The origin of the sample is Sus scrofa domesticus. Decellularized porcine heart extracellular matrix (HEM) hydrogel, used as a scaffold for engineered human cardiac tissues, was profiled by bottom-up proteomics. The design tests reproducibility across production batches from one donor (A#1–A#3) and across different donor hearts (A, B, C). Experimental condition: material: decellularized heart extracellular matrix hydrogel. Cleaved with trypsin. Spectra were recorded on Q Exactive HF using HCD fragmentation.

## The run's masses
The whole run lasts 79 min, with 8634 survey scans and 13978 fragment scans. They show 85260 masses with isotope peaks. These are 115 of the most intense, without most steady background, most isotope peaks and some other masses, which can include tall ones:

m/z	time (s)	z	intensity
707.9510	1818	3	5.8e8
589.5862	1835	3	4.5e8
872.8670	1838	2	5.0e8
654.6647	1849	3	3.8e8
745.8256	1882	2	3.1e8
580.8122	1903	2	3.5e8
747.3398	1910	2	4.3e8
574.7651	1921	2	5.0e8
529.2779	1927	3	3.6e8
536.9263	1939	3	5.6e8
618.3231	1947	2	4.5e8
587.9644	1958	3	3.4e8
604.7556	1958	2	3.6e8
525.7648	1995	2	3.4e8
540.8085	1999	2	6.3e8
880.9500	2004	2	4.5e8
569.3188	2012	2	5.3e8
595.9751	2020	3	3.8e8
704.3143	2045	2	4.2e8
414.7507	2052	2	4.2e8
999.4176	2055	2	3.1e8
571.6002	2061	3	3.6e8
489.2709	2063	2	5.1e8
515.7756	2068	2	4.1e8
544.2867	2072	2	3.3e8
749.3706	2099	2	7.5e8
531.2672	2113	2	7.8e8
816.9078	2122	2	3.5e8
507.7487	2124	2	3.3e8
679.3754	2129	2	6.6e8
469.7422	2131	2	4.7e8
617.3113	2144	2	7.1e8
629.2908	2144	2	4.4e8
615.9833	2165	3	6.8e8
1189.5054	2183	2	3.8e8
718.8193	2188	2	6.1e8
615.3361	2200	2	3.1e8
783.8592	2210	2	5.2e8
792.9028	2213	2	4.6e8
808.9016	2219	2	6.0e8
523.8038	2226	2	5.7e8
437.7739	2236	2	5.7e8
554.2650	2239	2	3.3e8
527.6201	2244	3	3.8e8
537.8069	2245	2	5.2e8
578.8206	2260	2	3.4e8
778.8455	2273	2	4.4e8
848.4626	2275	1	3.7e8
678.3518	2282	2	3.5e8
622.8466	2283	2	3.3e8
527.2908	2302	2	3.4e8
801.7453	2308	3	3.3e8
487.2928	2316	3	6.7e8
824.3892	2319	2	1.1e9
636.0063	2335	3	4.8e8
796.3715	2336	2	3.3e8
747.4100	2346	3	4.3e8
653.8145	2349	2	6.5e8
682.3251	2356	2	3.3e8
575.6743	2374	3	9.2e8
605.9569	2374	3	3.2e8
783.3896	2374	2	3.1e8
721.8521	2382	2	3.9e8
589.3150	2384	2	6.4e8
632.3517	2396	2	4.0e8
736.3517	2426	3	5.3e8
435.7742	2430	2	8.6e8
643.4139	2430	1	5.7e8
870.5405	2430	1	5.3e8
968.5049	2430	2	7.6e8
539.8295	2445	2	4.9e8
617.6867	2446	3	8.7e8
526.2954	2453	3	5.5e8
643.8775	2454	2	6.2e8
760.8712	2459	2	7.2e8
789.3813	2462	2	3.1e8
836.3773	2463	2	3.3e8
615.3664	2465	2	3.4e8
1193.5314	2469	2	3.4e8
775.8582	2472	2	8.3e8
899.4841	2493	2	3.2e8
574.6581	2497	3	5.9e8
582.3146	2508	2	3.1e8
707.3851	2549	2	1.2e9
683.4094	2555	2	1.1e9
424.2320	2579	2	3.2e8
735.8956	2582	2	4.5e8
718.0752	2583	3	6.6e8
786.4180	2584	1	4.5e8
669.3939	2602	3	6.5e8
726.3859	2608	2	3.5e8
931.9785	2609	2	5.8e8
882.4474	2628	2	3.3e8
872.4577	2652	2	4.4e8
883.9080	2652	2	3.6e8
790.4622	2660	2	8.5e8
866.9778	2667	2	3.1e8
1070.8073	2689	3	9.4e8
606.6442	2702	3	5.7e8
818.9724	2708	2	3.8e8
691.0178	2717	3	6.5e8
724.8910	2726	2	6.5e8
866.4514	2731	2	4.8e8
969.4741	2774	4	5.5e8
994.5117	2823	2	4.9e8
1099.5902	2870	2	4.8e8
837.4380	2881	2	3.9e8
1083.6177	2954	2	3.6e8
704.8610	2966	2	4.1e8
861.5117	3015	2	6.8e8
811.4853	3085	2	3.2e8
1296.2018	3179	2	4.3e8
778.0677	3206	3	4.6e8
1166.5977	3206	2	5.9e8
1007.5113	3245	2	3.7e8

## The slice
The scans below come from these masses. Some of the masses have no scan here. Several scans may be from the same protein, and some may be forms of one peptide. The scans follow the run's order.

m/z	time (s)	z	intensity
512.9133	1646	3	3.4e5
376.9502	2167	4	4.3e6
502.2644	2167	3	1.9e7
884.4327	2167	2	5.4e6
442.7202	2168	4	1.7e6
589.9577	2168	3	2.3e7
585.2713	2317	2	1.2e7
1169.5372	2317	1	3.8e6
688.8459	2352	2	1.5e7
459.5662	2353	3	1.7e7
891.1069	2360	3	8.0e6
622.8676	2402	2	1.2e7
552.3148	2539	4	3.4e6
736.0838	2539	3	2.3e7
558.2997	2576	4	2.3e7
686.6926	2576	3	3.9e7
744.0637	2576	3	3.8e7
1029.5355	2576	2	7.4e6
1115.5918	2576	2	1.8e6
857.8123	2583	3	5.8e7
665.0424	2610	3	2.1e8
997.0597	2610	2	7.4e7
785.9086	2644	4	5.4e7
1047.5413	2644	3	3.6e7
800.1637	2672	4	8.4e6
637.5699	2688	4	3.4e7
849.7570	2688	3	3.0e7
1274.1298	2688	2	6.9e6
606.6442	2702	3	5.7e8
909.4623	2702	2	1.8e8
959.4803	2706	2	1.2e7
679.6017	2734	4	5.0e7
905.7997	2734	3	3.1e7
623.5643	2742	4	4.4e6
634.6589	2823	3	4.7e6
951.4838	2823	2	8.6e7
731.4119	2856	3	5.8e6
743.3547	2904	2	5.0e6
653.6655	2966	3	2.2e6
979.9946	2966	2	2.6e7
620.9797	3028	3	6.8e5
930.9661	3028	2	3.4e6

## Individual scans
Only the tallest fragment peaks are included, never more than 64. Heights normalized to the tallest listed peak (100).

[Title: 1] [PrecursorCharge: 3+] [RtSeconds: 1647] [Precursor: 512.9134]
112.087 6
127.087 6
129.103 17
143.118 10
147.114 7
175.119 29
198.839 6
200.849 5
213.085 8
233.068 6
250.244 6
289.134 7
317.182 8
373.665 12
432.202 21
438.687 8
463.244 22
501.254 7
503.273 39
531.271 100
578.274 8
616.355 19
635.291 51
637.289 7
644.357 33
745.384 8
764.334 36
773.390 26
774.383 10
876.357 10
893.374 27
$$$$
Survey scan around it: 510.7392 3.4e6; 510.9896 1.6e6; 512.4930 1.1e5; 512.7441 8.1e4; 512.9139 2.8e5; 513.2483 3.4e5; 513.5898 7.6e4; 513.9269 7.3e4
Fragment matches:
- y1, 175.119
- y3, 463.244
- y4, 578.274
- y5, 635.291
- y6, 764.334
- y7, 893.374
- b3, 432.202
- b4, 531.271
- b5, 644.357
- b6, 773.390
- y6-H2O²⁺, 373.665
- y7-NH3, 876.357
- a4, 503.273
- a5, 616.355
- C[Carbamidomethyl]K internal, 289.134
- R-NH3 immonium, 112.087
Likeliest peptide: [Carbamidomethyl]-RMSVIEEGDC[Carbamidomethyl]KR, probability 0.70 / other, probability 0.30

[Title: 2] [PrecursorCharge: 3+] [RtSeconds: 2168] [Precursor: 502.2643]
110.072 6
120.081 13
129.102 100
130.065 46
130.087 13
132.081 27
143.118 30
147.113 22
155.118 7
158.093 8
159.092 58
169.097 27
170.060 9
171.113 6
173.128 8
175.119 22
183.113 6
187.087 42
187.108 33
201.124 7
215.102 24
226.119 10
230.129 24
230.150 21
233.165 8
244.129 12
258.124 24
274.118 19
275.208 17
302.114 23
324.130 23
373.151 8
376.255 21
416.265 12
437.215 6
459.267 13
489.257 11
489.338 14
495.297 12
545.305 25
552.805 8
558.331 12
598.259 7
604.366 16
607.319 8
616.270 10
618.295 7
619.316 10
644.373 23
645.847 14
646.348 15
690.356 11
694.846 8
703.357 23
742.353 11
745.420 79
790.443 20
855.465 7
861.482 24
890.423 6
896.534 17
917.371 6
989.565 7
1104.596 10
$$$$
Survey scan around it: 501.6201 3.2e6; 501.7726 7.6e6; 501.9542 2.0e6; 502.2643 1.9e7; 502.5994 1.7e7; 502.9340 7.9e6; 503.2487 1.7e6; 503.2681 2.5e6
Fragment matches:
- y1, 147.113
- y2, 275.208
- y3, 376.255
- y4, 489.338
- y5, 604.366
- y6, 790.443
- y7, 861.482
- y8²⁺, 495.297
- y9, 1104.596
- y9²⁺, 552.805
- y10²⁺, 645.847
- y11²⁺, 703.357
- b2, 215.102
- y1-H2O, 129.102
- y1-NH3, 130.087
- y11-NH3²⁺, 694.846
- a2, 187.108
- AWD internal, 373.151
- W immonium, 159.092
- y10²⁺ 13C, 646.348
Likeliest peptide: VDWDKAWDITKK, probability 0.99

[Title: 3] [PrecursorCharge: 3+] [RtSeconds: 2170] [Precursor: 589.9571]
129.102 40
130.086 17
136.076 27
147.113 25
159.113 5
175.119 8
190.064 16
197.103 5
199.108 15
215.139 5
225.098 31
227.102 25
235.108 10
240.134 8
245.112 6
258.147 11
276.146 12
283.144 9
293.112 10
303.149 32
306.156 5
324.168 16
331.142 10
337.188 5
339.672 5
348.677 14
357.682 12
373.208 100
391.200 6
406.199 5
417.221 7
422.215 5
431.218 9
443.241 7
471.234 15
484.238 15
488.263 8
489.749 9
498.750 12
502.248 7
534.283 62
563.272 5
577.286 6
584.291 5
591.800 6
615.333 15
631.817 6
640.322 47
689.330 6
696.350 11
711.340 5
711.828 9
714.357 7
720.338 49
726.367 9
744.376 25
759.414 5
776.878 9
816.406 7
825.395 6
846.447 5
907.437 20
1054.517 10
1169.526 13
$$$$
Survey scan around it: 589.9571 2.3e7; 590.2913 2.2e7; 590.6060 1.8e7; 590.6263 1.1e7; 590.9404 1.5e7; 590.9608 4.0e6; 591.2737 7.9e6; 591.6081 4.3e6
Fragment matches:
- y1, 147.113
- y3, 373.208
- y4, 502.248
- y5, 615.333
- y6, 744.376
- y7, 907.437
- y8, 1054.517
- y9, 1169.526
- b2, 225.098
- b3, 324.168
- b4, 471.234
- b6, 714.357
- b6²⁺, 357.682
- b7²⁺, 431.218
- y1-H2O, 129.102
- y1-NH3, 130.086
- y2-H2O, 258.147
- y4-H2O, 484.238
- y6-H2O, 726.367
- b3-H2O, 306.156
- b6-H2O, 696.350
- b6-H2O²⁺, 348.677
- b7-H2O²⁺, 422.215
- b11-H2O²⁺, 689.330
- a2, 197.103
- a4, 443.241
- EP-CO internal, 199.108
- EP internal, 227.102
- YE internal, 293.112
- FKD internal, 391.200
- YEL internal, 406.199
- Y immonium, 136.076
Likeliest peptide: HSVFKDFYELEPEK, probability 0.99

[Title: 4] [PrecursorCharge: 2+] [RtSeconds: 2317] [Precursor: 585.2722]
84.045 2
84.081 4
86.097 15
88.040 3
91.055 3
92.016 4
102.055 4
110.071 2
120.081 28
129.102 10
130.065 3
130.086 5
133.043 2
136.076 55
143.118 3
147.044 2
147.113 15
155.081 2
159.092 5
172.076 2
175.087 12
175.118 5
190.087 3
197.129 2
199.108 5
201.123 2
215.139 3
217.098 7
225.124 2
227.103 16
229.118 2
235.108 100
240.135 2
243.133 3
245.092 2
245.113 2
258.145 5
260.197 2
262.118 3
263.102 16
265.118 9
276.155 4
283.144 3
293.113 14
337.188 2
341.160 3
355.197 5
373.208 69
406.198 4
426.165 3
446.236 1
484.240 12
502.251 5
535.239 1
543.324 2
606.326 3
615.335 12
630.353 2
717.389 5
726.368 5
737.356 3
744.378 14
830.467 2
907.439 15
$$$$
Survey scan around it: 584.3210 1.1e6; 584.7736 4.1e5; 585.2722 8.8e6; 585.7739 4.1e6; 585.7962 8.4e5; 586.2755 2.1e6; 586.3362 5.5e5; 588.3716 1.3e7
Compared with scan 3, the neutral mass is about 598.32 Da lighter. The peaks in common include scan 3's y1, y3, y4, y5, y6 and y7.
Fragment matches:
- y1, 147.113
- y2, 276.155
- y3, 373.208
- y4, 502.251
- y5, 615.335
- y6, 744.378
- y7, 907.439
- b2, 263.102
- b3, 426.165
- y1-H2O, 129.102
- y1-NH3, 130.086
- y2-H2O, 258.145
- y3-H2O, 355.197
- y4-H2O, 484.240
- y6-H2O, 726.368
- b2-H2O, 245.092
- a1, 88.040
- a2, 235.108
- EP-CO internal, 199.108
- EL-CO internal, 215.139
- EL-H2O internal, 225.124
- EP internal, 227.103
- EL internal, 243.133
- YE-CO internal, 265.118
- YE internal, 293.113
- YEL internal, 406.198
- YELE internal, 535.239
- E-H2O immonium, 84.045
- K-NH3 immonium, 84.081
- L/I immonium, 86.097
- E immonium, 102.055
- F immonium, 120.081
- Y immonium, 136.076
Likeliest peptide: DFYELEPEK, probability 0.99

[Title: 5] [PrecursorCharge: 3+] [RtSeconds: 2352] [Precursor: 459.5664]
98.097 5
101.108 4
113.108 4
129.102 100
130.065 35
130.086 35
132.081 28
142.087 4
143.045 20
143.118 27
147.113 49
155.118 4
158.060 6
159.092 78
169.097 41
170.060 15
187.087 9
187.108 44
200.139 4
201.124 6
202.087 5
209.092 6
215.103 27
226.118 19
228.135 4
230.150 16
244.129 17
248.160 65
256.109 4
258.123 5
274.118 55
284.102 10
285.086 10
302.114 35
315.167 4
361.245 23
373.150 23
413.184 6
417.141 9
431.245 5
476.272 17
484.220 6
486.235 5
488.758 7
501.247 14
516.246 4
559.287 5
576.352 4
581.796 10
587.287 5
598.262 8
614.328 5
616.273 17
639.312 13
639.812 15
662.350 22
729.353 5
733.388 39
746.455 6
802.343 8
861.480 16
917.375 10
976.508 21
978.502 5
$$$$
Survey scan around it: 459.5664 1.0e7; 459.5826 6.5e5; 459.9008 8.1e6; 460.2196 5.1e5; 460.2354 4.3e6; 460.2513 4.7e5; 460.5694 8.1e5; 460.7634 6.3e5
Relative to scan 2, the neutral mass is about 128.09 Da lighter. The peaks in common include scan 2's b2 and y1. Shifted by that mass: scan 2's y3 to 248.160 (y2 here), y4 to 361.245 (y3 here), y5 to 476.272 (y4 here), y6 to 662.350 (y5 here), y7 to 733.388 (y6 here).
Fragment matches:
- y1, 147.113
- y2, 248.160
- y3, 361.245
- y4, 476.272
- y5, 662.350
- y6, 733.388
- y7, 861.480
- y7²⁺, 431.245
- y8, 976.508
- y8²⁺, 488.758
- y9²⁺, 581.796
- y10²⁺, 639.312
- b2, 215.103
- y1-H2O, 129.102
- y1-NH3, 130.086
- y2-H2O, 230.150
- a2, 187.108
- KA internal, 200.139
- DK internal, 244.129
- AW internal, 258.123
- DW-CO internal, 274.118
- DW internal, 302.114
- DKA internal, 315.167
- AWD internal, 373.150
- DWD internal, 417.141
- AWDI internal, 486.235
- WDKA internal, 501.247
- WDIT internal, 516.246
- K immonium, 101.108
- W immonium, 159.092
- y10²⁺ 13C, 639.812
Likeliest peptide: VDWDKAWDITK, probability 0.99

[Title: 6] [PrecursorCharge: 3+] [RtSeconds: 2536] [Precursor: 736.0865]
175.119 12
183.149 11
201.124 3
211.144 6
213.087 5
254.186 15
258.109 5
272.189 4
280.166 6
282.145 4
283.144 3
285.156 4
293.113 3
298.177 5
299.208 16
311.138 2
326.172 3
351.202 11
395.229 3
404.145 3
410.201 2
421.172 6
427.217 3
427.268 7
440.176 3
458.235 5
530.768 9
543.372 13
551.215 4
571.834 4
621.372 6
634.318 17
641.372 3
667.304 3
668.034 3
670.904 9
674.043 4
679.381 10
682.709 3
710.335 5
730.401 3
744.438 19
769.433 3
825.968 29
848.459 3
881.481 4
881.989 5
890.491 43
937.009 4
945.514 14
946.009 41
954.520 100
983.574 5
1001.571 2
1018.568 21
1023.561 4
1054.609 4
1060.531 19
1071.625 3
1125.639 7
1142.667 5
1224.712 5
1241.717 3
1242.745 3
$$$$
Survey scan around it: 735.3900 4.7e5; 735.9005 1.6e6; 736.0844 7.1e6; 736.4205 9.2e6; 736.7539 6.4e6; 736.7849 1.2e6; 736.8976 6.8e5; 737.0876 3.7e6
Fragment matches:
- y1, 175.119
- y4, 543.372
- y4²⁺, 272.189
- y9, 1071.625
- y10, 1142.667
- y10²⁺, 571.834
- y11²⁺, 621.372
- y12²⁺, 670.904
- y13²⁺, 744.438
- y14²⁺, 825.968
- y15²⁺, 890.491
- y16²⁺, 954.520
- y17²⁺, 1018.568
- y17³⁺, 679.381
- b2, 299.208
- b3, 427.268
- y5-NH3, 641.372
- y6-NH3, 769.433
- y9-NH3, 1054.609
- y10-NH3, 1125.639
- y11-NH3, 1224.712
- y15-H2O²⁺, 881.481
- y16-H2O²⁺, 945.514
- y16-NH3²⁺, 946.009
- prec-NH3³⁺, 730.401
- QE internal, 258.109
- YF-CO internal, 283.144
- EY internal, 293.113
- YF internal, 311.138
- QEY internal, 421.172
- y15-H2O²⁺ 13C, 881.989
Likeliest peptide: [Carbamidomethyl]-LKQEYFVVAATLQDVIRR, probability 0.85 / other, probability 0.15

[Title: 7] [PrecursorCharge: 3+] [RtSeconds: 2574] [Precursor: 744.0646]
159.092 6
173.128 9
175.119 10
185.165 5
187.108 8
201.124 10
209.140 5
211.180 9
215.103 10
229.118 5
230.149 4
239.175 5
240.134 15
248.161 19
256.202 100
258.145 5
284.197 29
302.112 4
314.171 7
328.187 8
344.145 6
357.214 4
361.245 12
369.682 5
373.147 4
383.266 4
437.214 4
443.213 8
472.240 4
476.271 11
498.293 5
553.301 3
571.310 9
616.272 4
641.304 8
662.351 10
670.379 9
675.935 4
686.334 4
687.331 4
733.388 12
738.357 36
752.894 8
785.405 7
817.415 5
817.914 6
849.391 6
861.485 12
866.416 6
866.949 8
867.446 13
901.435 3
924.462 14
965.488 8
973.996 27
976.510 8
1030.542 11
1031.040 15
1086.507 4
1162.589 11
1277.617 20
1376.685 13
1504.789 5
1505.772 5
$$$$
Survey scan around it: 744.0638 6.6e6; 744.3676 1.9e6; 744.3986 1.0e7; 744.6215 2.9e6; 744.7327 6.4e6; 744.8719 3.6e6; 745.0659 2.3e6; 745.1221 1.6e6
Compared with scan 5, this peptide measures about 853.49 Da heavier. Shared peaks include that scan's y2, y3, y4, y5, y6, y7 and y8.
Fragment matches:
- y2, 248.161
- y3, 361.245
- y4, 476.271
- y5, 662.351
- y6, 733.388
- y7, 861.485
- y8, 976.510
- y9, 1162.589
- y10, 1277.617
- y11, 1376.685
- y12, 1504.789
- y12²⁺, 752.894
- y13²⁺, 817.415
- y14²⁺, 866.949
- y15²⁺, 924.462
- y16²⁺, 973.996
- y17²⁺, 1030.542
- b2, 284.197
- b3, 383.266
- b4, 498.293
- y2-H2O, 230.149
- y16-NH3²⁺, 965.488
- a2, 256.202
- VD-CO internal, 187.108
- VE-CO internal, 201.124
- VD internal, 215.103
- VE internal, 229.118
- EK-H2O internal, 240.134
- EK internal, 258.145
- DW internal, 302.112
- VDV internal, 314.171
- LVD internal, 328.187
- DVE internal, 344.145
- VEK internal, 357.214
- VDVE internal, 443.213
- DVEK internal, 472.240
- W immonium, 159.092
- y13²⁺ 13C, 817.914
- y14²⁺ 13C, 867.446
- y17²⁺ 13C, 1031.040
Likeliest peptide: [Carbamidomethyl]-ILVDVEKVDWDKAWDITK, probability 0.85 / other, probability 0.15

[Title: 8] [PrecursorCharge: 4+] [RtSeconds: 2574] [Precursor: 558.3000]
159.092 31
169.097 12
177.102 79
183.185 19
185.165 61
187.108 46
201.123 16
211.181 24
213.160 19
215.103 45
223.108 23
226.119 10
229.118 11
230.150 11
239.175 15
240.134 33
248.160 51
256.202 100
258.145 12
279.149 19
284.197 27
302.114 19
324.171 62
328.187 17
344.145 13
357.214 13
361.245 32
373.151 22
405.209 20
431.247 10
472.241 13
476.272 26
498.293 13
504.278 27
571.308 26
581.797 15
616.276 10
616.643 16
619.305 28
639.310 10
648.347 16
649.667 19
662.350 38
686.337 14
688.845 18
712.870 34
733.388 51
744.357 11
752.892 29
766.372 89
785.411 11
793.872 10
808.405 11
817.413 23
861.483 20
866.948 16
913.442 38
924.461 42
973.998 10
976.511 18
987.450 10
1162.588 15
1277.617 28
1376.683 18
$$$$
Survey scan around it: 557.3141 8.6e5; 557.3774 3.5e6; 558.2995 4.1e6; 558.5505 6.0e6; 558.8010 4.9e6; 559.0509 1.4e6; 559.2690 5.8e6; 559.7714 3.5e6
Fragment matches:
- y2, 248.160
- y3, 361.245
- y4, 476.272
- y5, 662.350
- y6, 733.388
- y7, 861.483
- y7²⁺, 431.247
- y8, 976.511
- y9, 1162.588
- y9²⁺, 581.797
- y10, 1277.617
- y10²⁺, 639.310
- y11, 1376.683
- y11²⁺, 688.845
- y12²⁺, 752.892
- y13²⁺, 817.413
- y14²⁺, 866.948
- y15²⁺, 924.461
- y15³⁺, 616.643
- y16²⁺, 973.998
- y16³⁺, 649.667
- b2, 284.197
- b4, 498.293
- y2-H2O, 230.150
- y13-H2O²⁺, 808.405
- a2, 256.202
- LV-CO internal, 185.165
- VD-CO internal, 187.108
- VE-CO internal, 201.123
- LV internal, 213.160
- VD internal, 215.103
- VE internal, 229.118
- EK-H2O internal, 240.134
- EK internal, 258.145
- DW internal, 302.114
- LVD internal, 328.187
- DVE internal, 344.145
- VEK internal, 357.214
- AWD internal, 373.151
- DVEK internal, 472.241
- W immonium, 159.092
Likeliest peptide: [Carbamidomethyl]-ILVDVEKVDWDKAWDITK, probability 0.50 / other, probability 0.50

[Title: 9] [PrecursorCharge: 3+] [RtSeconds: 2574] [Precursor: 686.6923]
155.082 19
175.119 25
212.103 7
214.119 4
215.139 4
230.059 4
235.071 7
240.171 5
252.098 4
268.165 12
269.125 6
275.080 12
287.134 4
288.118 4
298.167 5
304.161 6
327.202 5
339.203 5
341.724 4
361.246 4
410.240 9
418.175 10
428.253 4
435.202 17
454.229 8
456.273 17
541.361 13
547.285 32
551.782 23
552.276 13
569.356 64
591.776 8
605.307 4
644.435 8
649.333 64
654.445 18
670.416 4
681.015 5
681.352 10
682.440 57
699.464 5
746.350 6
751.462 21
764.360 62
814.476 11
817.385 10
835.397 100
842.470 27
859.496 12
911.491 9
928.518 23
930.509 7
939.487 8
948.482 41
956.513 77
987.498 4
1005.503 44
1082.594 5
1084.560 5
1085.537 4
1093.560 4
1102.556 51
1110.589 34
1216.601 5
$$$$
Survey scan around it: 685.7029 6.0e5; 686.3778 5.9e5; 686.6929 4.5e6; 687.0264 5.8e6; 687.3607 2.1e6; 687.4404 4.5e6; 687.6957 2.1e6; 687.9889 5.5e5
Fragment matches:
- y1, 175.119
- y2, 304.161
- y3, 435.202
- y5, 649.333
- y6, 764.360
- y7, 835.397
- y8, 948.482
- y9, 1005.503
- y10, 1102.556
- y10²⁺, 551.782
- y11, 1216.601
- b3, 456.273
- b4, 569.356
- b5, 682.440
- b5²⁺, 341.724
- b6, 842.470
- b7, 956.513
- b9, 1110.589
- y2-NH3, 287.134
- y3-NH3, 418.175
- y6-H2O, 746.350
- y7-H2O, 817.385
- y9-H2O, 987.498
- y10-NH3, 1085.537
- b7-NH3, 939.487
- b9-NH3, 1093.560
- b9-NH3²⁺, 547.285
- a4, 541.361
- a5, 654.445
- a6, 814.476
- a7, 928.518
- a9, 1082.594
- prec-NH3³⁺, 681.015
- PG internal, 155.082
- NP internal, 212.103
- TI internal, 215.139
- PGL internal, 268.165
- NPG internal, 269.125
- C[Carbamidomethyl]N internal, 275.080
- ADT internal, 288.118
- PGLA internal, 339.203
- PGLAD internal, 454.229
- prec-NH3³⁺ 13C, 681.352
Likeliest peptide: RWLLLC[Carbamidomethyl]NPGLADTIMER, probability 0.99

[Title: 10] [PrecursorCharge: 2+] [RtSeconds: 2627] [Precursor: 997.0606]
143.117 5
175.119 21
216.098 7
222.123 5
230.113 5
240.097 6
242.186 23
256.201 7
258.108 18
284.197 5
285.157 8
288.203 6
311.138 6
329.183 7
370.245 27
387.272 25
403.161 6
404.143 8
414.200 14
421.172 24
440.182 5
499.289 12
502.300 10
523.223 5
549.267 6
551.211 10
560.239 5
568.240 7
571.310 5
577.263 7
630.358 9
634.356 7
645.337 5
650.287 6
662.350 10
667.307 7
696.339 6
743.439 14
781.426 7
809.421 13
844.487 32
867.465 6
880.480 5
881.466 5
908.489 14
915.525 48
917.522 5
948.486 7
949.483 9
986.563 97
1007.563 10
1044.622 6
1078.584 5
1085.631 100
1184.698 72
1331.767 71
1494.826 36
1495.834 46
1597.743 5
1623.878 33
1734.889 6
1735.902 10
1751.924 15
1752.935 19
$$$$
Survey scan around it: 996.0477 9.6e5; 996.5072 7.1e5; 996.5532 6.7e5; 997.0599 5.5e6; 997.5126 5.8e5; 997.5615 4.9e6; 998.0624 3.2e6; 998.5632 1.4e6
Fragment matches:
- y1, 175.119
- y2, 288.203
- y3, 387.272
- y4, 502.300
- y5, 630.358
- y6, 743.439
- y7, 844.487
- y8, 915.525
- y9, 986.563
- y10, 1085.631
- y11, 1184.698
- y12, 1331.767
- y13, 1494.826
- y14, 1623.878
- y15, 1751.924
- b2, 242.186
- b3, 370.245
- b4, 499.289
- b5, 662.350
- b6, 809.421
- b7, 908.489
- b8, 1007.563
- b9, 1078.584
- y15-NH3, 1734.889
- y15-H2O²⁺, 867.465
- a5, 634.356
- a6, 781.426
- QE-CO internal, 230.113
- QE-H2O internal, 240.097
- QE internal, 258.108
- YF internal, 311.138
- QEY-H2O internal, 403.161
- QEY internal, 421.172
- EYF internal, 440.182
- KQEY internal, 549.267
- QEYF internal, 568.240
- y13 13C, 1495.834
- y15-NH3 13C, 1735.902
- y15 13C, 1752.935
Likeliest peptide: LKQEYFVVAATLQDVIR, probability 0.99

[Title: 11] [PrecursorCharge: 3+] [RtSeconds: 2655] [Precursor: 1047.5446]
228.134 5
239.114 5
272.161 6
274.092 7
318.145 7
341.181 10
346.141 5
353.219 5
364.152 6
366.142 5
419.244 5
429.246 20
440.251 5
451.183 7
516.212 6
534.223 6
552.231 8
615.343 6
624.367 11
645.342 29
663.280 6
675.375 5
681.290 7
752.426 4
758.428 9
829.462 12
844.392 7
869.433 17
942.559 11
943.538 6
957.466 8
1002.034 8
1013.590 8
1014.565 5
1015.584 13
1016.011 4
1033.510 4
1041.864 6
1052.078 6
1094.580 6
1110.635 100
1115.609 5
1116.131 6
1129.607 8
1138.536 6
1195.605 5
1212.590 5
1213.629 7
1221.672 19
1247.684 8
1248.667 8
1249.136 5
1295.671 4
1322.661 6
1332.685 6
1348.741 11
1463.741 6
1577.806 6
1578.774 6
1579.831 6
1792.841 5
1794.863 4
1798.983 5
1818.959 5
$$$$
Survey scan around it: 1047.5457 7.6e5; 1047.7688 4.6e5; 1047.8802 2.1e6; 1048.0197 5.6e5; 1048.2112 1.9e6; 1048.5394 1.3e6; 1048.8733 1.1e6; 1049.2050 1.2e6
Fragment matches:
- y3, 419.244
- y5, 645.342
- y6, 758.428
- y7, 829.462
- y8, 942.559
- y9, 1013.590
- y10, 1110.635
- y11, 1247.684
- y12, 1348.741
- y13, 1463.741
- y14, 1577.806
- y16, 1818.959
- y18²⁺, 1002.034
- y20²⁺, 1115.609
- y22²⁺, 1221.672
- b4, 451.183
- b5, 552.231
- b10, 1138.536
- b12, 1322.661
- b16, 1792.841
- b18²⁺, 1016.011
- y11-H2O²⁺, 615.343
- b3-H2O, 318.145
- b5-H2O, 534.223
- b6-H2O, 681.290
- prec-NH3³⁺, 1041.864
- LN internal, 228.134
- TH internal, 239.114
- PDK internal, 341.181
- FDT-H2O internal, 346.141
- PALA internal, 353.219
- FDT internal, 364.152
- PDKV internal, 440.251
Likeliest peptide: TSFDTFPDKVAIQLNDTHPALAIPELMR, probability 0.99

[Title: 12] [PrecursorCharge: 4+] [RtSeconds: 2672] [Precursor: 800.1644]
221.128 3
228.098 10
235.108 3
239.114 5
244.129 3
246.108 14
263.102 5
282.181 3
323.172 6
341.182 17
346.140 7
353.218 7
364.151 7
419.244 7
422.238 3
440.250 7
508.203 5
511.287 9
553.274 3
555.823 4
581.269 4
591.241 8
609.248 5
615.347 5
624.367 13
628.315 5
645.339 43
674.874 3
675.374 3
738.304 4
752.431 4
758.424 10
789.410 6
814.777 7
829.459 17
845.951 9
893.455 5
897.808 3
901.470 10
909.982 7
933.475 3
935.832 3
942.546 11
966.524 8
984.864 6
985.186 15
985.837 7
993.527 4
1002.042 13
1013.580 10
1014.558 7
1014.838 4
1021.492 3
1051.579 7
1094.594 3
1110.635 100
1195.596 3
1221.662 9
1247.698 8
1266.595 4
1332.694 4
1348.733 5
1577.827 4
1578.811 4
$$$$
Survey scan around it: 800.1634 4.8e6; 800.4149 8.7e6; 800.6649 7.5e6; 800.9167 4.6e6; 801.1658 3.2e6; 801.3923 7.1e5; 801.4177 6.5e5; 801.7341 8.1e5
Compared with scan 11, this peptide measures about 57.02 Da heavier. The peaks in common include scan 11's y8, y9, y10, y11, y12, y14, y18²⁺ and y22²⁺. Moved by the same mass: that scan's b4 to 508.203, b5 to 609.248.
Fragment matches:
- y3, 419.244
- y5, 645.339
- y5²⁺, 323.172
- y6, 758.424
- y7, 829.459
- y8, 942.546
- y9, 1013.580
- y10, 1110.635
- y10²⁺, 555.823
- y11, 1247.698
- y12, 1348.733
- y12²⁺, 674.874
- y14, 1577.827
- y14²⁺, 789.410
- y15²⁺, 845.951
- y16²⁺, 909.982
- y17²⁺, 966.524
- y18²⁺, 1002.042
- y19²⁺, 1051.579
- y22²⁺, 1221.662
- y22³⁺, 814.777
- y25³⁺, 935.832
- b2, 246.108
- b4, 508.203
- b5, 609.248
- b11, 1266.595
- y5-NH3, 628.315
- y11-H2O²⁺, 615.347
- y16-NH3²⁺, 901.470
- y18-NH3²⁺, 993.527
- b2-H2O, 228.098
- b5-H2O, 591.241
- b6-H2O, 738.304
- SF internal, 235.108
- TH internal, 239.114
- DK internal, 244.129
- FD internal, 263.102
- PAL internal, 282.181
- PDK internal, 341.182
- FDT-H2O internal, 346.140
- PALA internal, 353.218
- FDT internal, 364.151
- PDKV internal, 440.250
- PDKVA internal, 511.287
- PDKVAI internal, 624.367
- y12²⁺ 13C, 675.374
Likeliest peptide: [Carbamidomethyl]-TSFDTFPDKVAIQLNDTHPALAIPELMR, probability 0.70 / other, probability 0.30

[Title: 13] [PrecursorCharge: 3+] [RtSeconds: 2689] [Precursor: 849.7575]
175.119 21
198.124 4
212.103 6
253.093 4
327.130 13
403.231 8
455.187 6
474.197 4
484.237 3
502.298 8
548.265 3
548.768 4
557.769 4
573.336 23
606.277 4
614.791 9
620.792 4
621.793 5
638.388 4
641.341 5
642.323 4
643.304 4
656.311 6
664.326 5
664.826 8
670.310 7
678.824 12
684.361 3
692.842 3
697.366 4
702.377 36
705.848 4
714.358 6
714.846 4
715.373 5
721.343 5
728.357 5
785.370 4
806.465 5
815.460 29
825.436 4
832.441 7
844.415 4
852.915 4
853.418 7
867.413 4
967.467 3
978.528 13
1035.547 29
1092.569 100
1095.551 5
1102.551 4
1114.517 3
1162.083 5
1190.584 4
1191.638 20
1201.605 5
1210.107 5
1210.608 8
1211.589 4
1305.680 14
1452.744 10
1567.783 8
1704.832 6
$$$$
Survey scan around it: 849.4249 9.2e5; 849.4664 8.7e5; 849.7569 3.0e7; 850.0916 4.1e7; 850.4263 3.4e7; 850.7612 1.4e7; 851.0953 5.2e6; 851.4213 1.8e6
Fragment matches:
- y1, 175.119
- y3, 403.231
- y4, 502.298
- y5, 573.336
- y6, 702.377
- y7, 815.460
- y8, 978.528
- y9, 1035.547
- y10, 1092.569
- y11, 1191.638
- y12, 1305.680
- y13, 1452.744
- y14, 1567.783
- y15, 1704.832
- y15²⁺, 852.915
- y21²⁺, 1210.107
- b4, 455.187
- b9²⁺, 548.265
- b10²⁺, 621.793
- b11²⁺, 678.824
- b12²⁺, 728.357
- b14²⁺, 785.370
- y6-H2O, 684.361
- y15-NH3²⁺, 844.415
- y19-H2O²⁺, 1095.551
- b11-NH3²⁺, 670.310
- a2, 198.124
- PN internal, 212.103
- HD internal, 253.093
- PND internal, 327.130
- PNDF internal, 474.197
- PNDFKL internal, 715.373
- b9²⁺ 13C, 548.768
- y15²⁺ 13C, 853.418
- y21²⁺ 13C, 1210.608
Likeliest peptide: [Carbamidomethyl]-APNDFKLHDFNVGGYIEAVLDR, probability 0.90

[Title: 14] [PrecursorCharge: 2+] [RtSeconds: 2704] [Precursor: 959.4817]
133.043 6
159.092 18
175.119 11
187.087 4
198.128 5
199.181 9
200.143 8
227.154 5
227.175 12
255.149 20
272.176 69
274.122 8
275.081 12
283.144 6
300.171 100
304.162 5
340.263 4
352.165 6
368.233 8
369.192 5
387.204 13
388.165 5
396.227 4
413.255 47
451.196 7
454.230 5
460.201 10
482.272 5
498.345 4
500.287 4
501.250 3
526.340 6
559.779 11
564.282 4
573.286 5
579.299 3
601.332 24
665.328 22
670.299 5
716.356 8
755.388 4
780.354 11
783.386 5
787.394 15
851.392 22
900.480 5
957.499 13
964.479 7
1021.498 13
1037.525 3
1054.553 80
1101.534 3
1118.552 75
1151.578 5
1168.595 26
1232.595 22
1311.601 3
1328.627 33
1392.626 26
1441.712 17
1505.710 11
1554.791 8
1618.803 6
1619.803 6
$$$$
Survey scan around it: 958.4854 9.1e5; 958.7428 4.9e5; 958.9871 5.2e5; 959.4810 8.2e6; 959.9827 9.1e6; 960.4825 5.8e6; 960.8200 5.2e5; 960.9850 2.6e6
Fragment matches:
- y1, 175.119
- y2, 304.162
- y3, 451.196
- y4, 564.282
- y5, 665.328
- y6, 780.354
- y7, 851.392
- y8, 964.479
- y9, 1021.498
- y10, 1118.552
- y10²⁺, 559.779
- y11, 1232.595
- y12, 1392.626
- y13, 1505.710
- y14, 1618.803
- b2, 300.171
- b3, 413.255
- b4, 526.340
- y5-CH4SO, 601.332
- y6-CH4SO, 716.356
- y7-CH4SO, 787.394
- y8-CH4SO, 900.480
- y9-CH4SO, 957.499
- y10-CH4SO, 1054.553
- y10-NH3, 1101.534
- y11-CH4SO, 1168.595
- y12-CH4SO, 1328.627
- y13-CH4SO, 1441.712
- y14-CH4SO, 1554.791
- b6-NH3, 783.386
- a2, 272.176
- a4, 498.345
- LL-CO internal, 199.181
- LL internal, 227.175
- LC[Carbamidomethyl] internal, 274.122
- C[Carbamidomethyl]N internal, 275.081
- LLC[Carbamidomethyl] internal, 387.204
- LC[Carbamidomethyl]N internal, 388.165
- PGLAD internal, 454.230
- LLLC[Carbamidomethyl] internal, 500.287
- LLC[Carbamidomethyl]N internal, 501.250
- C(cam) immonium, 133.043
- W immonium, 159.092
- y14 13C, 1619.803
Likeliest peptide: WLLLC[Carbamidomethyl]NPGLADTIM[Oxidation]ER, probability 0.99

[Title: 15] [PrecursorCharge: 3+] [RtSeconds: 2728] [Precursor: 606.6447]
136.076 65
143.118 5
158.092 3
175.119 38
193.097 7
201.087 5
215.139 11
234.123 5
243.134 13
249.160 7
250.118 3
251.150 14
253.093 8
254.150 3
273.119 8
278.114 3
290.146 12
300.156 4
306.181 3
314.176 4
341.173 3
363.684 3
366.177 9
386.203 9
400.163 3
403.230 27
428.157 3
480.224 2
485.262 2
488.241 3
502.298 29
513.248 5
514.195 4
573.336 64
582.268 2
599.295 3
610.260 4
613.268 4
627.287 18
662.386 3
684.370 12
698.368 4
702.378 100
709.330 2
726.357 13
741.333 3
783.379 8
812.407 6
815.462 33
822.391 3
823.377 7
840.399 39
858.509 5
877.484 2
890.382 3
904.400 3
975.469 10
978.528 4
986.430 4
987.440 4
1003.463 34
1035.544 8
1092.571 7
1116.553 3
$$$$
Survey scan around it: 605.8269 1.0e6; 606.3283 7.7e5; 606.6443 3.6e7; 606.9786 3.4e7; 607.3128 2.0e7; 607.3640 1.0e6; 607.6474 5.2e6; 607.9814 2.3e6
Compared with scan 13, the neutral mass is about 729.34 Da lighter. Shared peaks include scan 13's y3, y4, y5, y6, y7, y8, y9 and y10. Shifted by that mass, divided by the ion's charge: that scan's b12²⁺ to 363.684 (b6²⁺ here).
Fragment matches:
- y1, 175.119
- y2, 290.146
- y3, 403.230
- y4, 502.298
- y5, 573.336
- y6, 702.378
- y7, 815.462
- y8, 978.528
- y9, 1035.544
- y10, 1092.571
- b2, 251.150
- b3, 366.177
- b4, 513.248
- b5, 627.287
- b6, 726.357
- b6²⁺, 363.684
- b7, 783.379
- b8, 840.399
- b9, 1003.463
- b10, 1116.553
- y1-NH3, 158.092
- y2-NH3, 273.119
- y3-NH3, 386.203
- y6-H2O, 684.370
- b5-NH3, 610.260
- b6-NH3, 709.330
- b8-NH3, 823.377
- b9-NH3, 986.430
- a5, 599.295
- a8, 812.407
- a9, 975.469
- EA internal, 201.087
- IE-CO internal, 215.139
- IE internal, 243.134
- HD internal, 253.093
- GGY internal, 278.114
- EAV internal, 300.156
- HDF internal, 400.163
- Y immonium, 136.076
- b9-NH3 13C, 987.440
Likeliest peptide: LHDFNVGGYIEAVLDR, probability 0.99

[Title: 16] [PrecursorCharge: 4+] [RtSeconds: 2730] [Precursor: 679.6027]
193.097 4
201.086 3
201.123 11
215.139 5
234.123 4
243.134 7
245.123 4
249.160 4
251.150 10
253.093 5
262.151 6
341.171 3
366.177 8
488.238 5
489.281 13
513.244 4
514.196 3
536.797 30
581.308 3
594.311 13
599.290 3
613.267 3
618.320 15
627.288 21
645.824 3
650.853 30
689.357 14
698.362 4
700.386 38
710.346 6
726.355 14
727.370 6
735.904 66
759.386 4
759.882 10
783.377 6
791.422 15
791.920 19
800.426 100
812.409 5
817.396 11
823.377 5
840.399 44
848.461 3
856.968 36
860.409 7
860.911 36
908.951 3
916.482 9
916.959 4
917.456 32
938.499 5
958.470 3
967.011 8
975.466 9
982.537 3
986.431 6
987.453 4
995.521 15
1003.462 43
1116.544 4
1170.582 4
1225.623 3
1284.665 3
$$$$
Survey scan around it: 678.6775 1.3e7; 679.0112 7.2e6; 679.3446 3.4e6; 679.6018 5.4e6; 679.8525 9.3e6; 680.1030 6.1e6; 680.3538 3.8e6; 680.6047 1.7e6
Compared with scan 15, the neutral mass is about 897.47 Da heavier. The peaks in common include scan 15's b3, b4, b5, b6, b7, b8, b9 and b10.
Fragment matches:
- y2, 262.151
- y4, 489.281
- y5, 618.320
- y6, 689.357
- y8, 916.482
- y9²⁺, 536.797
- y10²⁺, 594.311
- y11²⁺, 650.853
- y12²⁺, 700.386
- y13²⁺, 735.904
- y14²⁺, 800.426
- y15²⁺, 856.968
- y16²⁺, 938.499
- y17²⁺, 967.011
- y18²⁺, 995.521
- b2, 251.150
- b3, 366.177
- b4, 513.244
- b5, 627.288
- b6, 726.355
- b7, 783.377
- b8, 840.399
- b9, 1003.462
- b10, 1116.544
- y2-NH3, 245.123
- y10-NH3, 1170.582
- y14-H2O²⁺, 791.422
- y15-NH3²⁺, 848.461
- b8-NH3, 823.377
- b9-NH3, 986.431
- a5, 599.290
- a6, 698.362
- a8, 812.409
- a9, 975.466
- EA internal, 201.086
- IS internal, 201.123
- IE-CO internal, 215.139
- IE internal, 243.134
- HD internal, 253.093
- y14-H2O²⁺ 13C, 791.920
Likeliest peptide: LHDFNVGGYIEAVLDRNLAENISR, probability 0.99

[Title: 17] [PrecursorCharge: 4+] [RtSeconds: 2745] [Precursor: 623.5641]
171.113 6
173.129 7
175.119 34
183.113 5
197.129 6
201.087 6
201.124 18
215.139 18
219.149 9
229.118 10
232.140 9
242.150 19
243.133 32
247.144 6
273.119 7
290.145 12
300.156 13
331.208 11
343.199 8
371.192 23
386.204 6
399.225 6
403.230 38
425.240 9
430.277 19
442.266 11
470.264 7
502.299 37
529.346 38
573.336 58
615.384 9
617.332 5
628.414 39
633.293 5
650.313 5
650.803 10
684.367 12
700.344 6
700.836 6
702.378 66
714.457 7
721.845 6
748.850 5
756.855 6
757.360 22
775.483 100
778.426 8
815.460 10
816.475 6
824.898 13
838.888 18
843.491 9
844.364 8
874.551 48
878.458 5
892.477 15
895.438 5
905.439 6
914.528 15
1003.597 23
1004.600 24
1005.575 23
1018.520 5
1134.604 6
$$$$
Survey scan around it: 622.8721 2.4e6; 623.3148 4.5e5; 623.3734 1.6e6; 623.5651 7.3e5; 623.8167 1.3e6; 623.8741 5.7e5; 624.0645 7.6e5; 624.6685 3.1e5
Against scan 13, this peptide measures about 56.02 Da lighter. Shared peaks include scan 13's y1, y3, y4, y5, y6 and y7. Moved by the same mass, divided by the ion's charge: that scan's b11²⁺ to 650.803, b14²⁺ to 757.360.
Fragment matches:
- y1, 175.119
- y2, 290.145
- y3, 403.230
- y4, 502.299
- y5, 573.336
- y6, 702.378
- y7, 815.460
- b11²⁺, 650.803
- b14²⁺, 757.360
- b15²⁺, 838.888
- b16²⁺, 895.438
- y2-NH3, 273.119
- y3-NH3, 386.204
- y6-H2O, 684.367
- y9-NH3, 1018.520
- b14-NH3²⁺, 748.850
- EAV internal, 300.156
- AVLD internal, 399.225
Likeliest peptide: APN[Deamidated]DFKLHDFNVGGYIEAVLDR, probability 0.65 / APNDFKLHDFN[Deamidated]VGGYIEAVLDR, probability 0.20 / other, probability 0.15
These differ only in where the modification sits.

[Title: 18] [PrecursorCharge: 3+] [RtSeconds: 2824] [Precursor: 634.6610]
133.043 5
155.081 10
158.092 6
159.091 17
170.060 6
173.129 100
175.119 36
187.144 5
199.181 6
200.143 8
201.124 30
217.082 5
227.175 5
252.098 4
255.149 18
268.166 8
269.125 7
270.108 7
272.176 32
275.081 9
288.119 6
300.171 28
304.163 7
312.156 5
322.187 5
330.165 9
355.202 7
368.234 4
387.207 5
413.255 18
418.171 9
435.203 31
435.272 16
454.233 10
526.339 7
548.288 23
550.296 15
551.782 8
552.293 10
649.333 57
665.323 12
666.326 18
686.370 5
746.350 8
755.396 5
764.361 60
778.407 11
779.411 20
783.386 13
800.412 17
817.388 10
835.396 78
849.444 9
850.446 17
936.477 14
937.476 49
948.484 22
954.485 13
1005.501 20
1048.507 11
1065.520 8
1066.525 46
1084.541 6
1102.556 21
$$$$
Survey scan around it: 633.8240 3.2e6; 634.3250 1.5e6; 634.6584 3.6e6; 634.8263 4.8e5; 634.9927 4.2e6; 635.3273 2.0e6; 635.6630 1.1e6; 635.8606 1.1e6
Against scan 14, this peptide measures about 15.99 Da lighter. Recurring here: scan 14's b2, b3, b4, y1 and y2. Shifted by that mass: scan 14's y3 to 435.203, y4 to 548.288, y5 to 649.333, y6 to 764.361, y7 to 835.396.
Fragment matches:
- y1, 175.119
- y2, 304.163
- y3, 435.203
- y4, 548.288
- y5, 649.333
- y6, 764.361
- y7, 835.396
- y8, 948.484
- y9, 1005.501
- y10, 1102.556
- y10²⁺, 551.782
- b2, 300.171
- b3, 413.255
- b4, 526.339
- b5, 686.370
- b6, 800.412
- b8, 954.485
- y1-NH3, 158.092
- y3-NH3, 418.171
- y6-H2O, 746.350
- y7-H2O, 817.388
- y10-H2O, 1084.541
- y15-H2O²⁺, 849.444
- b6-NH3, 783.386
- b8-H2O, 936.477
- a2, 272.176
- PG internal, 155.081
- LL-CO internal, 199.181
- DT internal, 217.082
- LL internal, 227.175
- PGL internal, 268.166
- NPG internal, 269.125
- ADT-H2O internal, 270.108
- C[Carbamidomethyl]N internal, 275.081
- ADT internal, 288.119
- LLC[Carbamidomethyl] internal, 387.207
- C(cam) immonium, 133.043
- W immonium, 159.091
Likeliest peptide: WLLLC[Carbamidomethyl]NPGLADTIMER, probability 0.99
Likely co-fragmented peptide: SIESALDDLFR (2+, m/z 633.32): b2 201.124, y2 322.187, b3 330.165, y3 435.272, y4 550.296, y5 665.323, y6 778.407, y9 1065.520

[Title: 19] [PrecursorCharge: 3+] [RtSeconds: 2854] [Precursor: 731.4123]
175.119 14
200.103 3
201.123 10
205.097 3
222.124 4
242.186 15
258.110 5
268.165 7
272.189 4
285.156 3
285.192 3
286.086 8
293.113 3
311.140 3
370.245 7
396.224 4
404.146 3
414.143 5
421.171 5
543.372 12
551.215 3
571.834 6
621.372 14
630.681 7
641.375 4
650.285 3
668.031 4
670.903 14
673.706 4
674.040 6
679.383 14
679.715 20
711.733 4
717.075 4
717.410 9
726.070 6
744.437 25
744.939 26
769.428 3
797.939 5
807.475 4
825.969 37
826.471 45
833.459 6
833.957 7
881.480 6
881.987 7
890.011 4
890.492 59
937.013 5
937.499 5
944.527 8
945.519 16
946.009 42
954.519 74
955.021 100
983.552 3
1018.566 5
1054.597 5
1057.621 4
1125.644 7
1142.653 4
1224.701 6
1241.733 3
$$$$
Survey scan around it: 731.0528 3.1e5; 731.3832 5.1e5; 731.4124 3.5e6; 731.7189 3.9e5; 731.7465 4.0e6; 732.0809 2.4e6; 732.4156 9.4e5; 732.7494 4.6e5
Compared with scan 6, this peptide measures about 14.02 Da lighter. The peaks in common include scan 6's y11²⁺, y12²⁺, y13²⁺, y14²⁺, y15²⁺, y16²⁺, y17²⁺ and y17³⁺. Moved by the same mass: scan 6's b2 to 285.192.
Fragment matches:
- y1, 175.119
- y4, 543.372
- y4²⁺, 272.189
- y10, 1142.653
- y10²⁺, 571.834
- y11, 1241.733
- y11²⁺, 621.372
- y12²⁺, 670.903
- y13²⁺, 744.437
- y14²⁺, 825.969
- y15²⁺, 890.492
- y16²⁺, 954.519
- y17²⁺, 1018.566
- y17³⁺, 679.383
- b2, 285.192
- y5-NH3, 641.375
- y6-NH3, 769.428
- y9-NH3, 1054.597
- y10-NH3, 1125.644
- y11-NH3, 1224.701
- y15-H2O²⁺, 881.480
- y16-H2O²⁺, 945.519
- y16-NH3²⁺, 946.009
- b2-NH3, 268.165
- b3-NH3, 396.224
- QE internal, 258.110
- EY internal, 293.113
- YF internal, 311.140
- QEY internal, 421.171
- y17³⁺ 13C, 679.715
- y13²⁺ 13C, 744.939
- y14²⁺ 13C, 826.471
- y15-H2O²⁺ 13C, 881.987
- y16²⁺ 13C, 955.021
Likeliest peptide: [Carbamyl]-LKQEYFVVAATLQDVIRR, probability 0.85 / other, probability 0.15

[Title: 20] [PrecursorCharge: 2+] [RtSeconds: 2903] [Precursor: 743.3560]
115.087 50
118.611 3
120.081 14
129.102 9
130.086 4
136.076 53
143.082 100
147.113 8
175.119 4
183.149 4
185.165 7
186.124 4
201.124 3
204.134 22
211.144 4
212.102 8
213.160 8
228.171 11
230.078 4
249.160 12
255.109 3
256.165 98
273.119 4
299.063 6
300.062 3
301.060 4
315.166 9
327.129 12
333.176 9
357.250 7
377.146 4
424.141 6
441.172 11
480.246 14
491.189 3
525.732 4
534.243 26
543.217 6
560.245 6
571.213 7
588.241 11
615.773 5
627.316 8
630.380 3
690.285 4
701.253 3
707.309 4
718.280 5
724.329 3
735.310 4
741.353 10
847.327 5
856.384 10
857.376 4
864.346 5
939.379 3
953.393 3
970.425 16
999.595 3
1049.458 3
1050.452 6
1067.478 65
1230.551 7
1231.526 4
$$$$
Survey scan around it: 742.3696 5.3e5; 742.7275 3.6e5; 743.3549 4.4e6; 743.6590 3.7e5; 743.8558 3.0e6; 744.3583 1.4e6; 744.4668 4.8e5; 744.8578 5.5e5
Fragment matches:
- y1, 147.113
- y2, 204.134
- y3, 333.176
- y4, 480.246
- y5, 627.316
- y6, 741.353
- y7, 856.384
- y8, 970.425
- y9, 1067.478
- y9²⁺, 534.243
- y10, 1230.551
- y10²⁺, 615.773
- b1, 143.082
- b2, 256.165
- y1-H2O, 129.102
- y1-NH3, 130.086
- y2-H2O, 186.124
- y3-H2O, 315.166
- y6-NH3, 724.329
- y8-NH3, 953.393
- y9-NH3, 1050.452
- y9-NH3²⁺, 525.732
- a1, 115.087
- a2, 228.171
- PN internal, 212.102
- ND internal, 230.078
- PND internal, 327.129
- DNF internal, 377.146
- PNDN internal, 441.172
- NDNF internal, 491.189
- PNDNF internal, 588.241
- PNDNFF internal, 735.310
- F immonium, 120.081
- Y immonium, 136.076
Likeliest peptide: [Carbamyl]-VLYPNDNFFEGK, probability 0.85 / other, probability 0.15

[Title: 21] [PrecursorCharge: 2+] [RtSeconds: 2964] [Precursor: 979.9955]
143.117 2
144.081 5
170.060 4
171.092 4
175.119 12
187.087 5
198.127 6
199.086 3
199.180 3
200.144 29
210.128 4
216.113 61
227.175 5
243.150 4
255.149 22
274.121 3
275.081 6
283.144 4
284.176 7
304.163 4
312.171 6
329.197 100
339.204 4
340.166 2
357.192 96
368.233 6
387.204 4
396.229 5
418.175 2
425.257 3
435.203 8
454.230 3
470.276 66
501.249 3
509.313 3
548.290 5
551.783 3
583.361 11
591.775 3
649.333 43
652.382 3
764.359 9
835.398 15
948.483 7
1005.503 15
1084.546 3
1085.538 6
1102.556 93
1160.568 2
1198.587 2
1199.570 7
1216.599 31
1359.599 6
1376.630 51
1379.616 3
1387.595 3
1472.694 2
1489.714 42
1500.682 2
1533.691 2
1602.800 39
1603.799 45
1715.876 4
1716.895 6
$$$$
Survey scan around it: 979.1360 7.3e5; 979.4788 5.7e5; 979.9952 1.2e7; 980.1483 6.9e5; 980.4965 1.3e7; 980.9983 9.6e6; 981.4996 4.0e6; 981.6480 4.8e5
Against scan 18, this peptide measures about 57.02 Da heavier. Shared peaks include scan 18's y4, y5, y6, y7, y8, y9, y10 and y10²⁺. Shifted by that mass: that scan's b2 to 357.192, b3 to 470.276, b4 to 583.361.
Fragment matches:
- y1, 175.119
- y2, 304.163
- y3, 435.203
- y4, 548.290
- y5, 649.333
- y6, 764.359
- y7, 835.398
- y8, 948.483
- y9, 1005.503
- y10, 1102.556
- y10²⁺, 551.783
- y11, 1216.599
- y12, 1376.630
- y13, 1489.714
- y14, 1602.800
- y15, 1715.876
- b2, 357.192
- b3, 470.276
- b4, 583.361
- y3-NH3, 418.175
- y10-H2O, 1084.546
- y10-NH3, 1085.538
- y11-H2O, 1198.587
- y11-NH3, 1199.570
- y12-NH3, 1359.599
- y13-NH3, 1472.694
- a1, 216.113
- a2, 329.197
- LL-CO internal, 199.180
- LL internal, 227.175
- LC[Carbamidomethyl] internal, 274.121
- C[Carbamidomethyl]N internal, 275.081
- PGLA internal, 339.204
- LLC[Carbamidomethyl] internal, 387.204
- PGLAD internal, 454.230
- LLC[Carbamidomethyl]N internal, 501.249
- y14 13C, 1603.799
Likeliest peptide: [Carbamidomethyl]-WLLLC[Carbamidomethyl]NPGLADTIMER, probability 0.85 / other, probability 0.15

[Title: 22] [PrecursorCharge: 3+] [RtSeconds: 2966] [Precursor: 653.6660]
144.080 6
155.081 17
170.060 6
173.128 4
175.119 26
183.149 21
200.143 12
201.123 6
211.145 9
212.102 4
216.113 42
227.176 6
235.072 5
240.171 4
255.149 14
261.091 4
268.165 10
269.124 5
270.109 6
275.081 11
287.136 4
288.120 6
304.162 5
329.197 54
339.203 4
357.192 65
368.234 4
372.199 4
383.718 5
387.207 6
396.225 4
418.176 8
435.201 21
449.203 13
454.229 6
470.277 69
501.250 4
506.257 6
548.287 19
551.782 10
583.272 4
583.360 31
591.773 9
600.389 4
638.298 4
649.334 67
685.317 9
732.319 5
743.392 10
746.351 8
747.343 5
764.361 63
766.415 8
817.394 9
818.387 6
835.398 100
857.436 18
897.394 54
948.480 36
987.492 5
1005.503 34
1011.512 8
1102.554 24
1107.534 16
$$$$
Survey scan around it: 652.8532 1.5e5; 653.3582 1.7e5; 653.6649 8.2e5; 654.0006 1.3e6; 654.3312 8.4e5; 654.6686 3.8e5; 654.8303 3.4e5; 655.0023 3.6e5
The same neutral mass as scan 21, in a different charge state and at about the same time. Recurring here: that scan's y4, y5, y6, y7, y8, y9, y10 and y10²⁺.
Fragment matches:
- y1, 175.119
- y2, 304.162
- y3, 435.201
- y4, 548.287
- y5, 649.334
- y6, 764.361
- y7, 835.398
- y8, 948.480
- y9, 1005.503
- y10, 1102.554
- y10²⁺, 551.782
- b2, 357.192
- b3, 470.277
- b4, 583.360
- b5, 743.392
- b6, 857.436
- b8, 1011.512
- y2-NH3, 287.136
- y3-NH3, 418.176
- y6-H2O, 746.351
- y7-H2O, 817.394
- y9-H2O, 987.492
- a1, 216.113
- a2, 329.197
- PG internal, 155.081
- NP internal, 212.102
- LL internal, 227.176
- ME internal, 261.091
- PGL internal, 268.165
- NPG internal, 269.124
- ADT-H2O internal, 270.109
- C[Carbamidomethyl]N internal, 275.081
- ADT internal, 288.120
- PGLA internal, 339.203
- LLC[Carbamidomethyl] internal, 387.207
- PGLAD internal, 454.229
- LLC[Carbamidomethyl]N internal, 501.250
Likeliest peptide: [Carbamidomethyl]-WLLLC[Carbamidomethyl]NPGLADTIMER, probability 0.75 / other, probability 0.25

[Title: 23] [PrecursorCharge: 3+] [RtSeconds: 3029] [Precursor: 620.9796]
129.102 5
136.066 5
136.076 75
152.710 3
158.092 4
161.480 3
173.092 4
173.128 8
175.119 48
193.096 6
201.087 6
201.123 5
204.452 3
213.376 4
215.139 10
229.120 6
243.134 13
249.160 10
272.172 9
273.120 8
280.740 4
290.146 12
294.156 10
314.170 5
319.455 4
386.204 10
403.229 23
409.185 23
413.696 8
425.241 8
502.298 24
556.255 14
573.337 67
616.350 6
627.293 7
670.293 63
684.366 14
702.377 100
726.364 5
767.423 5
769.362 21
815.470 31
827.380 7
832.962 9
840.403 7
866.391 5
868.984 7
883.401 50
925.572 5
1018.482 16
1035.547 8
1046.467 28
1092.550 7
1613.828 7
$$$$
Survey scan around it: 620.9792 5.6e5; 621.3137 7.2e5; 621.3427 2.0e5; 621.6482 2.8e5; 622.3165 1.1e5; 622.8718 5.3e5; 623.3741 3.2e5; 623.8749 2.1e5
Compared with scan 15, this peptide measures about 43.00 Da heavier. The peaks in common include that scan's y1, y2, y3, y4, y5, y6, y7 and y9. Moved by the same mass: scan 15's b2 to 294.156, b3 to 409.185, b4 to 556.255, b5 to 670.293, b6 to 769.362.
Fragment matches:
- y1, 175.119
- y2, 290.146
- y3, 403.229
- y4, 502.298
- y5, 573.337
- y6, 702.377
- y7, 815.470
- y9, 1035.547
- b2, 294.156
- b3, 409.185
- b4, 556.255
- b5, 670.293
- b6, 769.362
- b7²⁺, 413.696
- b8, 883.401
- b9, 1046.467
- y1-NH3, 158.092
- y2-NH3, 273.120
- y3-NH3, 386.204
- y6-H2O, 684.366
- a1, 129.102
- EA-CO internal, 173.092
- EA internal, 201.087
- LD-CO internal, 201.123
- IE-CO internal, 215.139
- LD internal, 229.120
- IE internal, 243.134
- IEA internal, 314.170
- Y immonium, 136.076
Likeliest peptide: [Carbamyl]-LHDFNVGGYIEAVLDR, probability 0.90

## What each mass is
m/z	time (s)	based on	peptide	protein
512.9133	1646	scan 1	[Carbamidomethyl]-RMSVIEEGDC[Carbamidomethyl]KR (uncertain)	Alpha-1,4 glucan phosphorylase (A0A4X1V5I1), if the peptide is right
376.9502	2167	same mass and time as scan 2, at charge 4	VDWDKAWDITKK	Alpha-1,4 glucan phosphorylase (A0A4X1V5I1)
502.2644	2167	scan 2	VDWDKAWDITKK	Alpha-1,4 glucan phosphorylase (A0A4X1V5I1)
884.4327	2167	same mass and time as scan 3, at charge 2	HSVFKDFYELEPEK	Alpha-1,4 glucan phosphorylase (A0A4X1V5I1)
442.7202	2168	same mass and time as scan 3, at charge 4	HSVFKDFYELEPEK	Alpha-1,4 glucan phosphorylase (A0A4X1V5I1)
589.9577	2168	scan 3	HSVFKDFYELEPEK	Alpha-1,4 glucan phosphorylase (A0A4X1V5I1)
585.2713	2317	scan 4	DFYELEPEK	Alpha-1,4 glucan phosphorylase (A0A4X1V5I1)
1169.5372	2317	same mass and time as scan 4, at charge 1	DFYELEPEK	Alpha-1,4 glucan phosphorylase (A0A4X1V5I1)
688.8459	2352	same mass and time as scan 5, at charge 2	VDWDKAWDITK	Alpha-1,4 glucan phosphorylase (A0A4X1V5I1)
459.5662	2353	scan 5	VDWDKAWDITK	Alpha-1,4 glucan phosphorylase (A0A4X1V5I1)
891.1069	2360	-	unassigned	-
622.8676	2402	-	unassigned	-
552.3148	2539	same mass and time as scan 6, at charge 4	[Carbamidomethyl]-LKQEYFVVAATLQDVIRR	Alpha-1,4 glucan phosphorylase (A0A4X1V5I1)
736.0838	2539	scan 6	[Carbamidomethyl]-LKQEYFVVAATLQDVIRR	Alpha-1,4 glucan phosphorylase (A0A4X1V5I1)
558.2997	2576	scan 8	[Carbamidomethyl]-ILVDVEKVDWDKAWDITK (only a guess)	Alpha-1,4 glucan phosphorylase (A0A4X1V5I1), if the peptide is right
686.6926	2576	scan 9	RWLLLC[Carbamidomethyl]NPGLADTIMER	Alpha-1,4 glucan phosphorylase (A0A4X1V5I1)
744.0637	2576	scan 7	[Carbamidomethyl]-ILVDVEKVDWDKAWDITK	Alpha-1,4 glucan phosphorylase (A0A4X1V5I1)
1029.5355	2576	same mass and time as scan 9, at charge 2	RWLLLC[Carbamidomethyl]NPGLADTIMER	Alpha-1,4 glucan phosphorylase (A0A4X1V5I1)
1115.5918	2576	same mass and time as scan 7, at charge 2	[Carbamidomethyl]-ILVDVEKVDWDKAWDITK	Alpha-1,4 glucan phosphorylase (A0A4X1V5I1)
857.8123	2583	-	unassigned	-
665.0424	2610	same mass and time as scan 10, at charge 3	LKQEYFVVAATLQDVIR	Alpha-1,4 glucan phosphorylase (A0A4X1V5I1)
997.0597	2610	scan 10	LKQEYFVVAATLQDVIR	Alpha-1,4 glucan phosphorylase (A0A4X1V5I1)
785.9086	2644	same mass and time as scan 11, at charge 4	TSFDTFPDKVAIQLNDTHPALAIPELMR	Alpha-1,4 glucan phosphorylase (A0A4X1V5I1)
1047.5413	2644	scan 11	TSFDTFPDKVAIQLNDTHPALAIPELMR	Alpha-1,4 glucan phosphorylase (A0A4X1V5I1)
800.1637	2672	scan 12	[Carbamidomethyl]-TSFDTFPDKVAIQLNDTHPALAIPELMR (uncertain)	Alpha-1,4 glucan phosphorylase (A0A4X1V5I1), if the peptide is right
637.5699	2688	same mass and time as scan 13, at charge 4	[Carbamidomethyl]-APNDFKLHDFNVGGYIEAVLDR	Alpha-1,4 glucan phosphorylase (A0A4X1V5I1)
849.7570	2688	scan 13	[Carbamidomethyl]-APNDFKLHDFNVGGYIEAVLDR	Alpha-1,4 glucan phosphorylase (A0A4X1V5I1)
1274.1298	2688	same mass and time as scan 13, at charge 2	[Carbamidomethyl]-APNDFKLHDFNVGGYIEAVLDR	Alpha-1,4 glucan phosphorylase (A0A4X1V5I1)
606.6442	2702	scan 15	LHDFNVGGYIEAVLDR	Alpha-1,4 glucan phosphorylase (A0A4X1V5I1)
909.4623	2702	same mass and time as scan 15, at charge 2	LHDFNVGGYIEAVLDR	Alpha-1,4 glucan phosphorylase (A0A4X1V5I1)
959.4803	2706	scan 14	WLLLC[Carbamidomethyl]NPGLADTIM[Oxidation]ER	Alpha-1,4 glucan phosphorylase (A0A4X1V5I1)
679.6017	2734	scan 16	LHDFNVGGYIEAVLDRNLAENISR	Alpha-1,4 glucan phosphorylase (A0A4X1V5I1)
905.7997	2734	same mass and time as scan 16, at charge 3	LHDFNVGGYIEAVLDRNLAENISR	Alpha-1,4 glucan phosphorylase (A0A4X1V5I1)
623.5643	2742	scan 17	APN[Deamidated]DFKLHDFNVGGYIEAVLDR (site uncertain)	Alpha-1,4 glucan phosphorylase (A0A4X1V5I1)
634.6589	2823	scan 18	WLLLC[Carbamidomethyl]NPGLADTIMER	Alpha-1,4 glucan phosphorylase (A0A4X1V5I1)
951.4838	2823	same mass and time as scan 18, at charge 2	WLLLC[Carbamidomethyl]NPGLADTIMER	Alpha-1,4 glucan phosphorylase (A0A4X1V5I1)
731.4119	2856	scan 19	[Carbamyl]-LKQEYFVVAATLQDVIRR	Alpha-1,4 glucan phosphorylase (A0A4X1V5I1)
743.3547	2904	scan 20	[Carbamyl]-VLYPNDNFFEGK	Alpha-1,4 glucan phosphorylase (A0A4X1V5I1)
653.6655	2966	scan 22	[Carbamidomethyl]-WLLLC[Carbamidomethyl]NPGLADTIMER (uncertain)	Alpha-1,4 glucan phosphorylase (A0A4X1V5I1), if the peptide is right
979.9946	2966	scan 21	[Carbamidomethyl]-WLLLC[Carbamidomethyl]NPGLADTIMER	Alpha-1,4 glucan phosphorylase (A0A4X1V5I1)
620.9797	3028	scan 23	[Carbamyl]-LHDFNVGGYIEAVLDR	Alpha-1,4 glucan phosphorylase (A0A4X1V5I1)
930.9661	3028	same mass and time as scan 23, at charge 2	[Carbamyl]-LHDFNVGGYIEAVLDR	Alpha-1,4 glucan phosphorylase (A0A4X1V5I1)

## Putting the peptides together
- Scans 2, 3, 4, 5, 6, 7, 9, 10, 11, 13, 14, 15, 16, 17, 18, 19, 20, 21 and 23: 14 peptides of Alpha-1,4 glucan phosphorylase (A0A4X1V5I1). These scans cover residues 249-290, 294-311, 325-371, 466-479 and 491-507 of its 843 residues. Scans 1, 8, 12 and 22 may belong here too.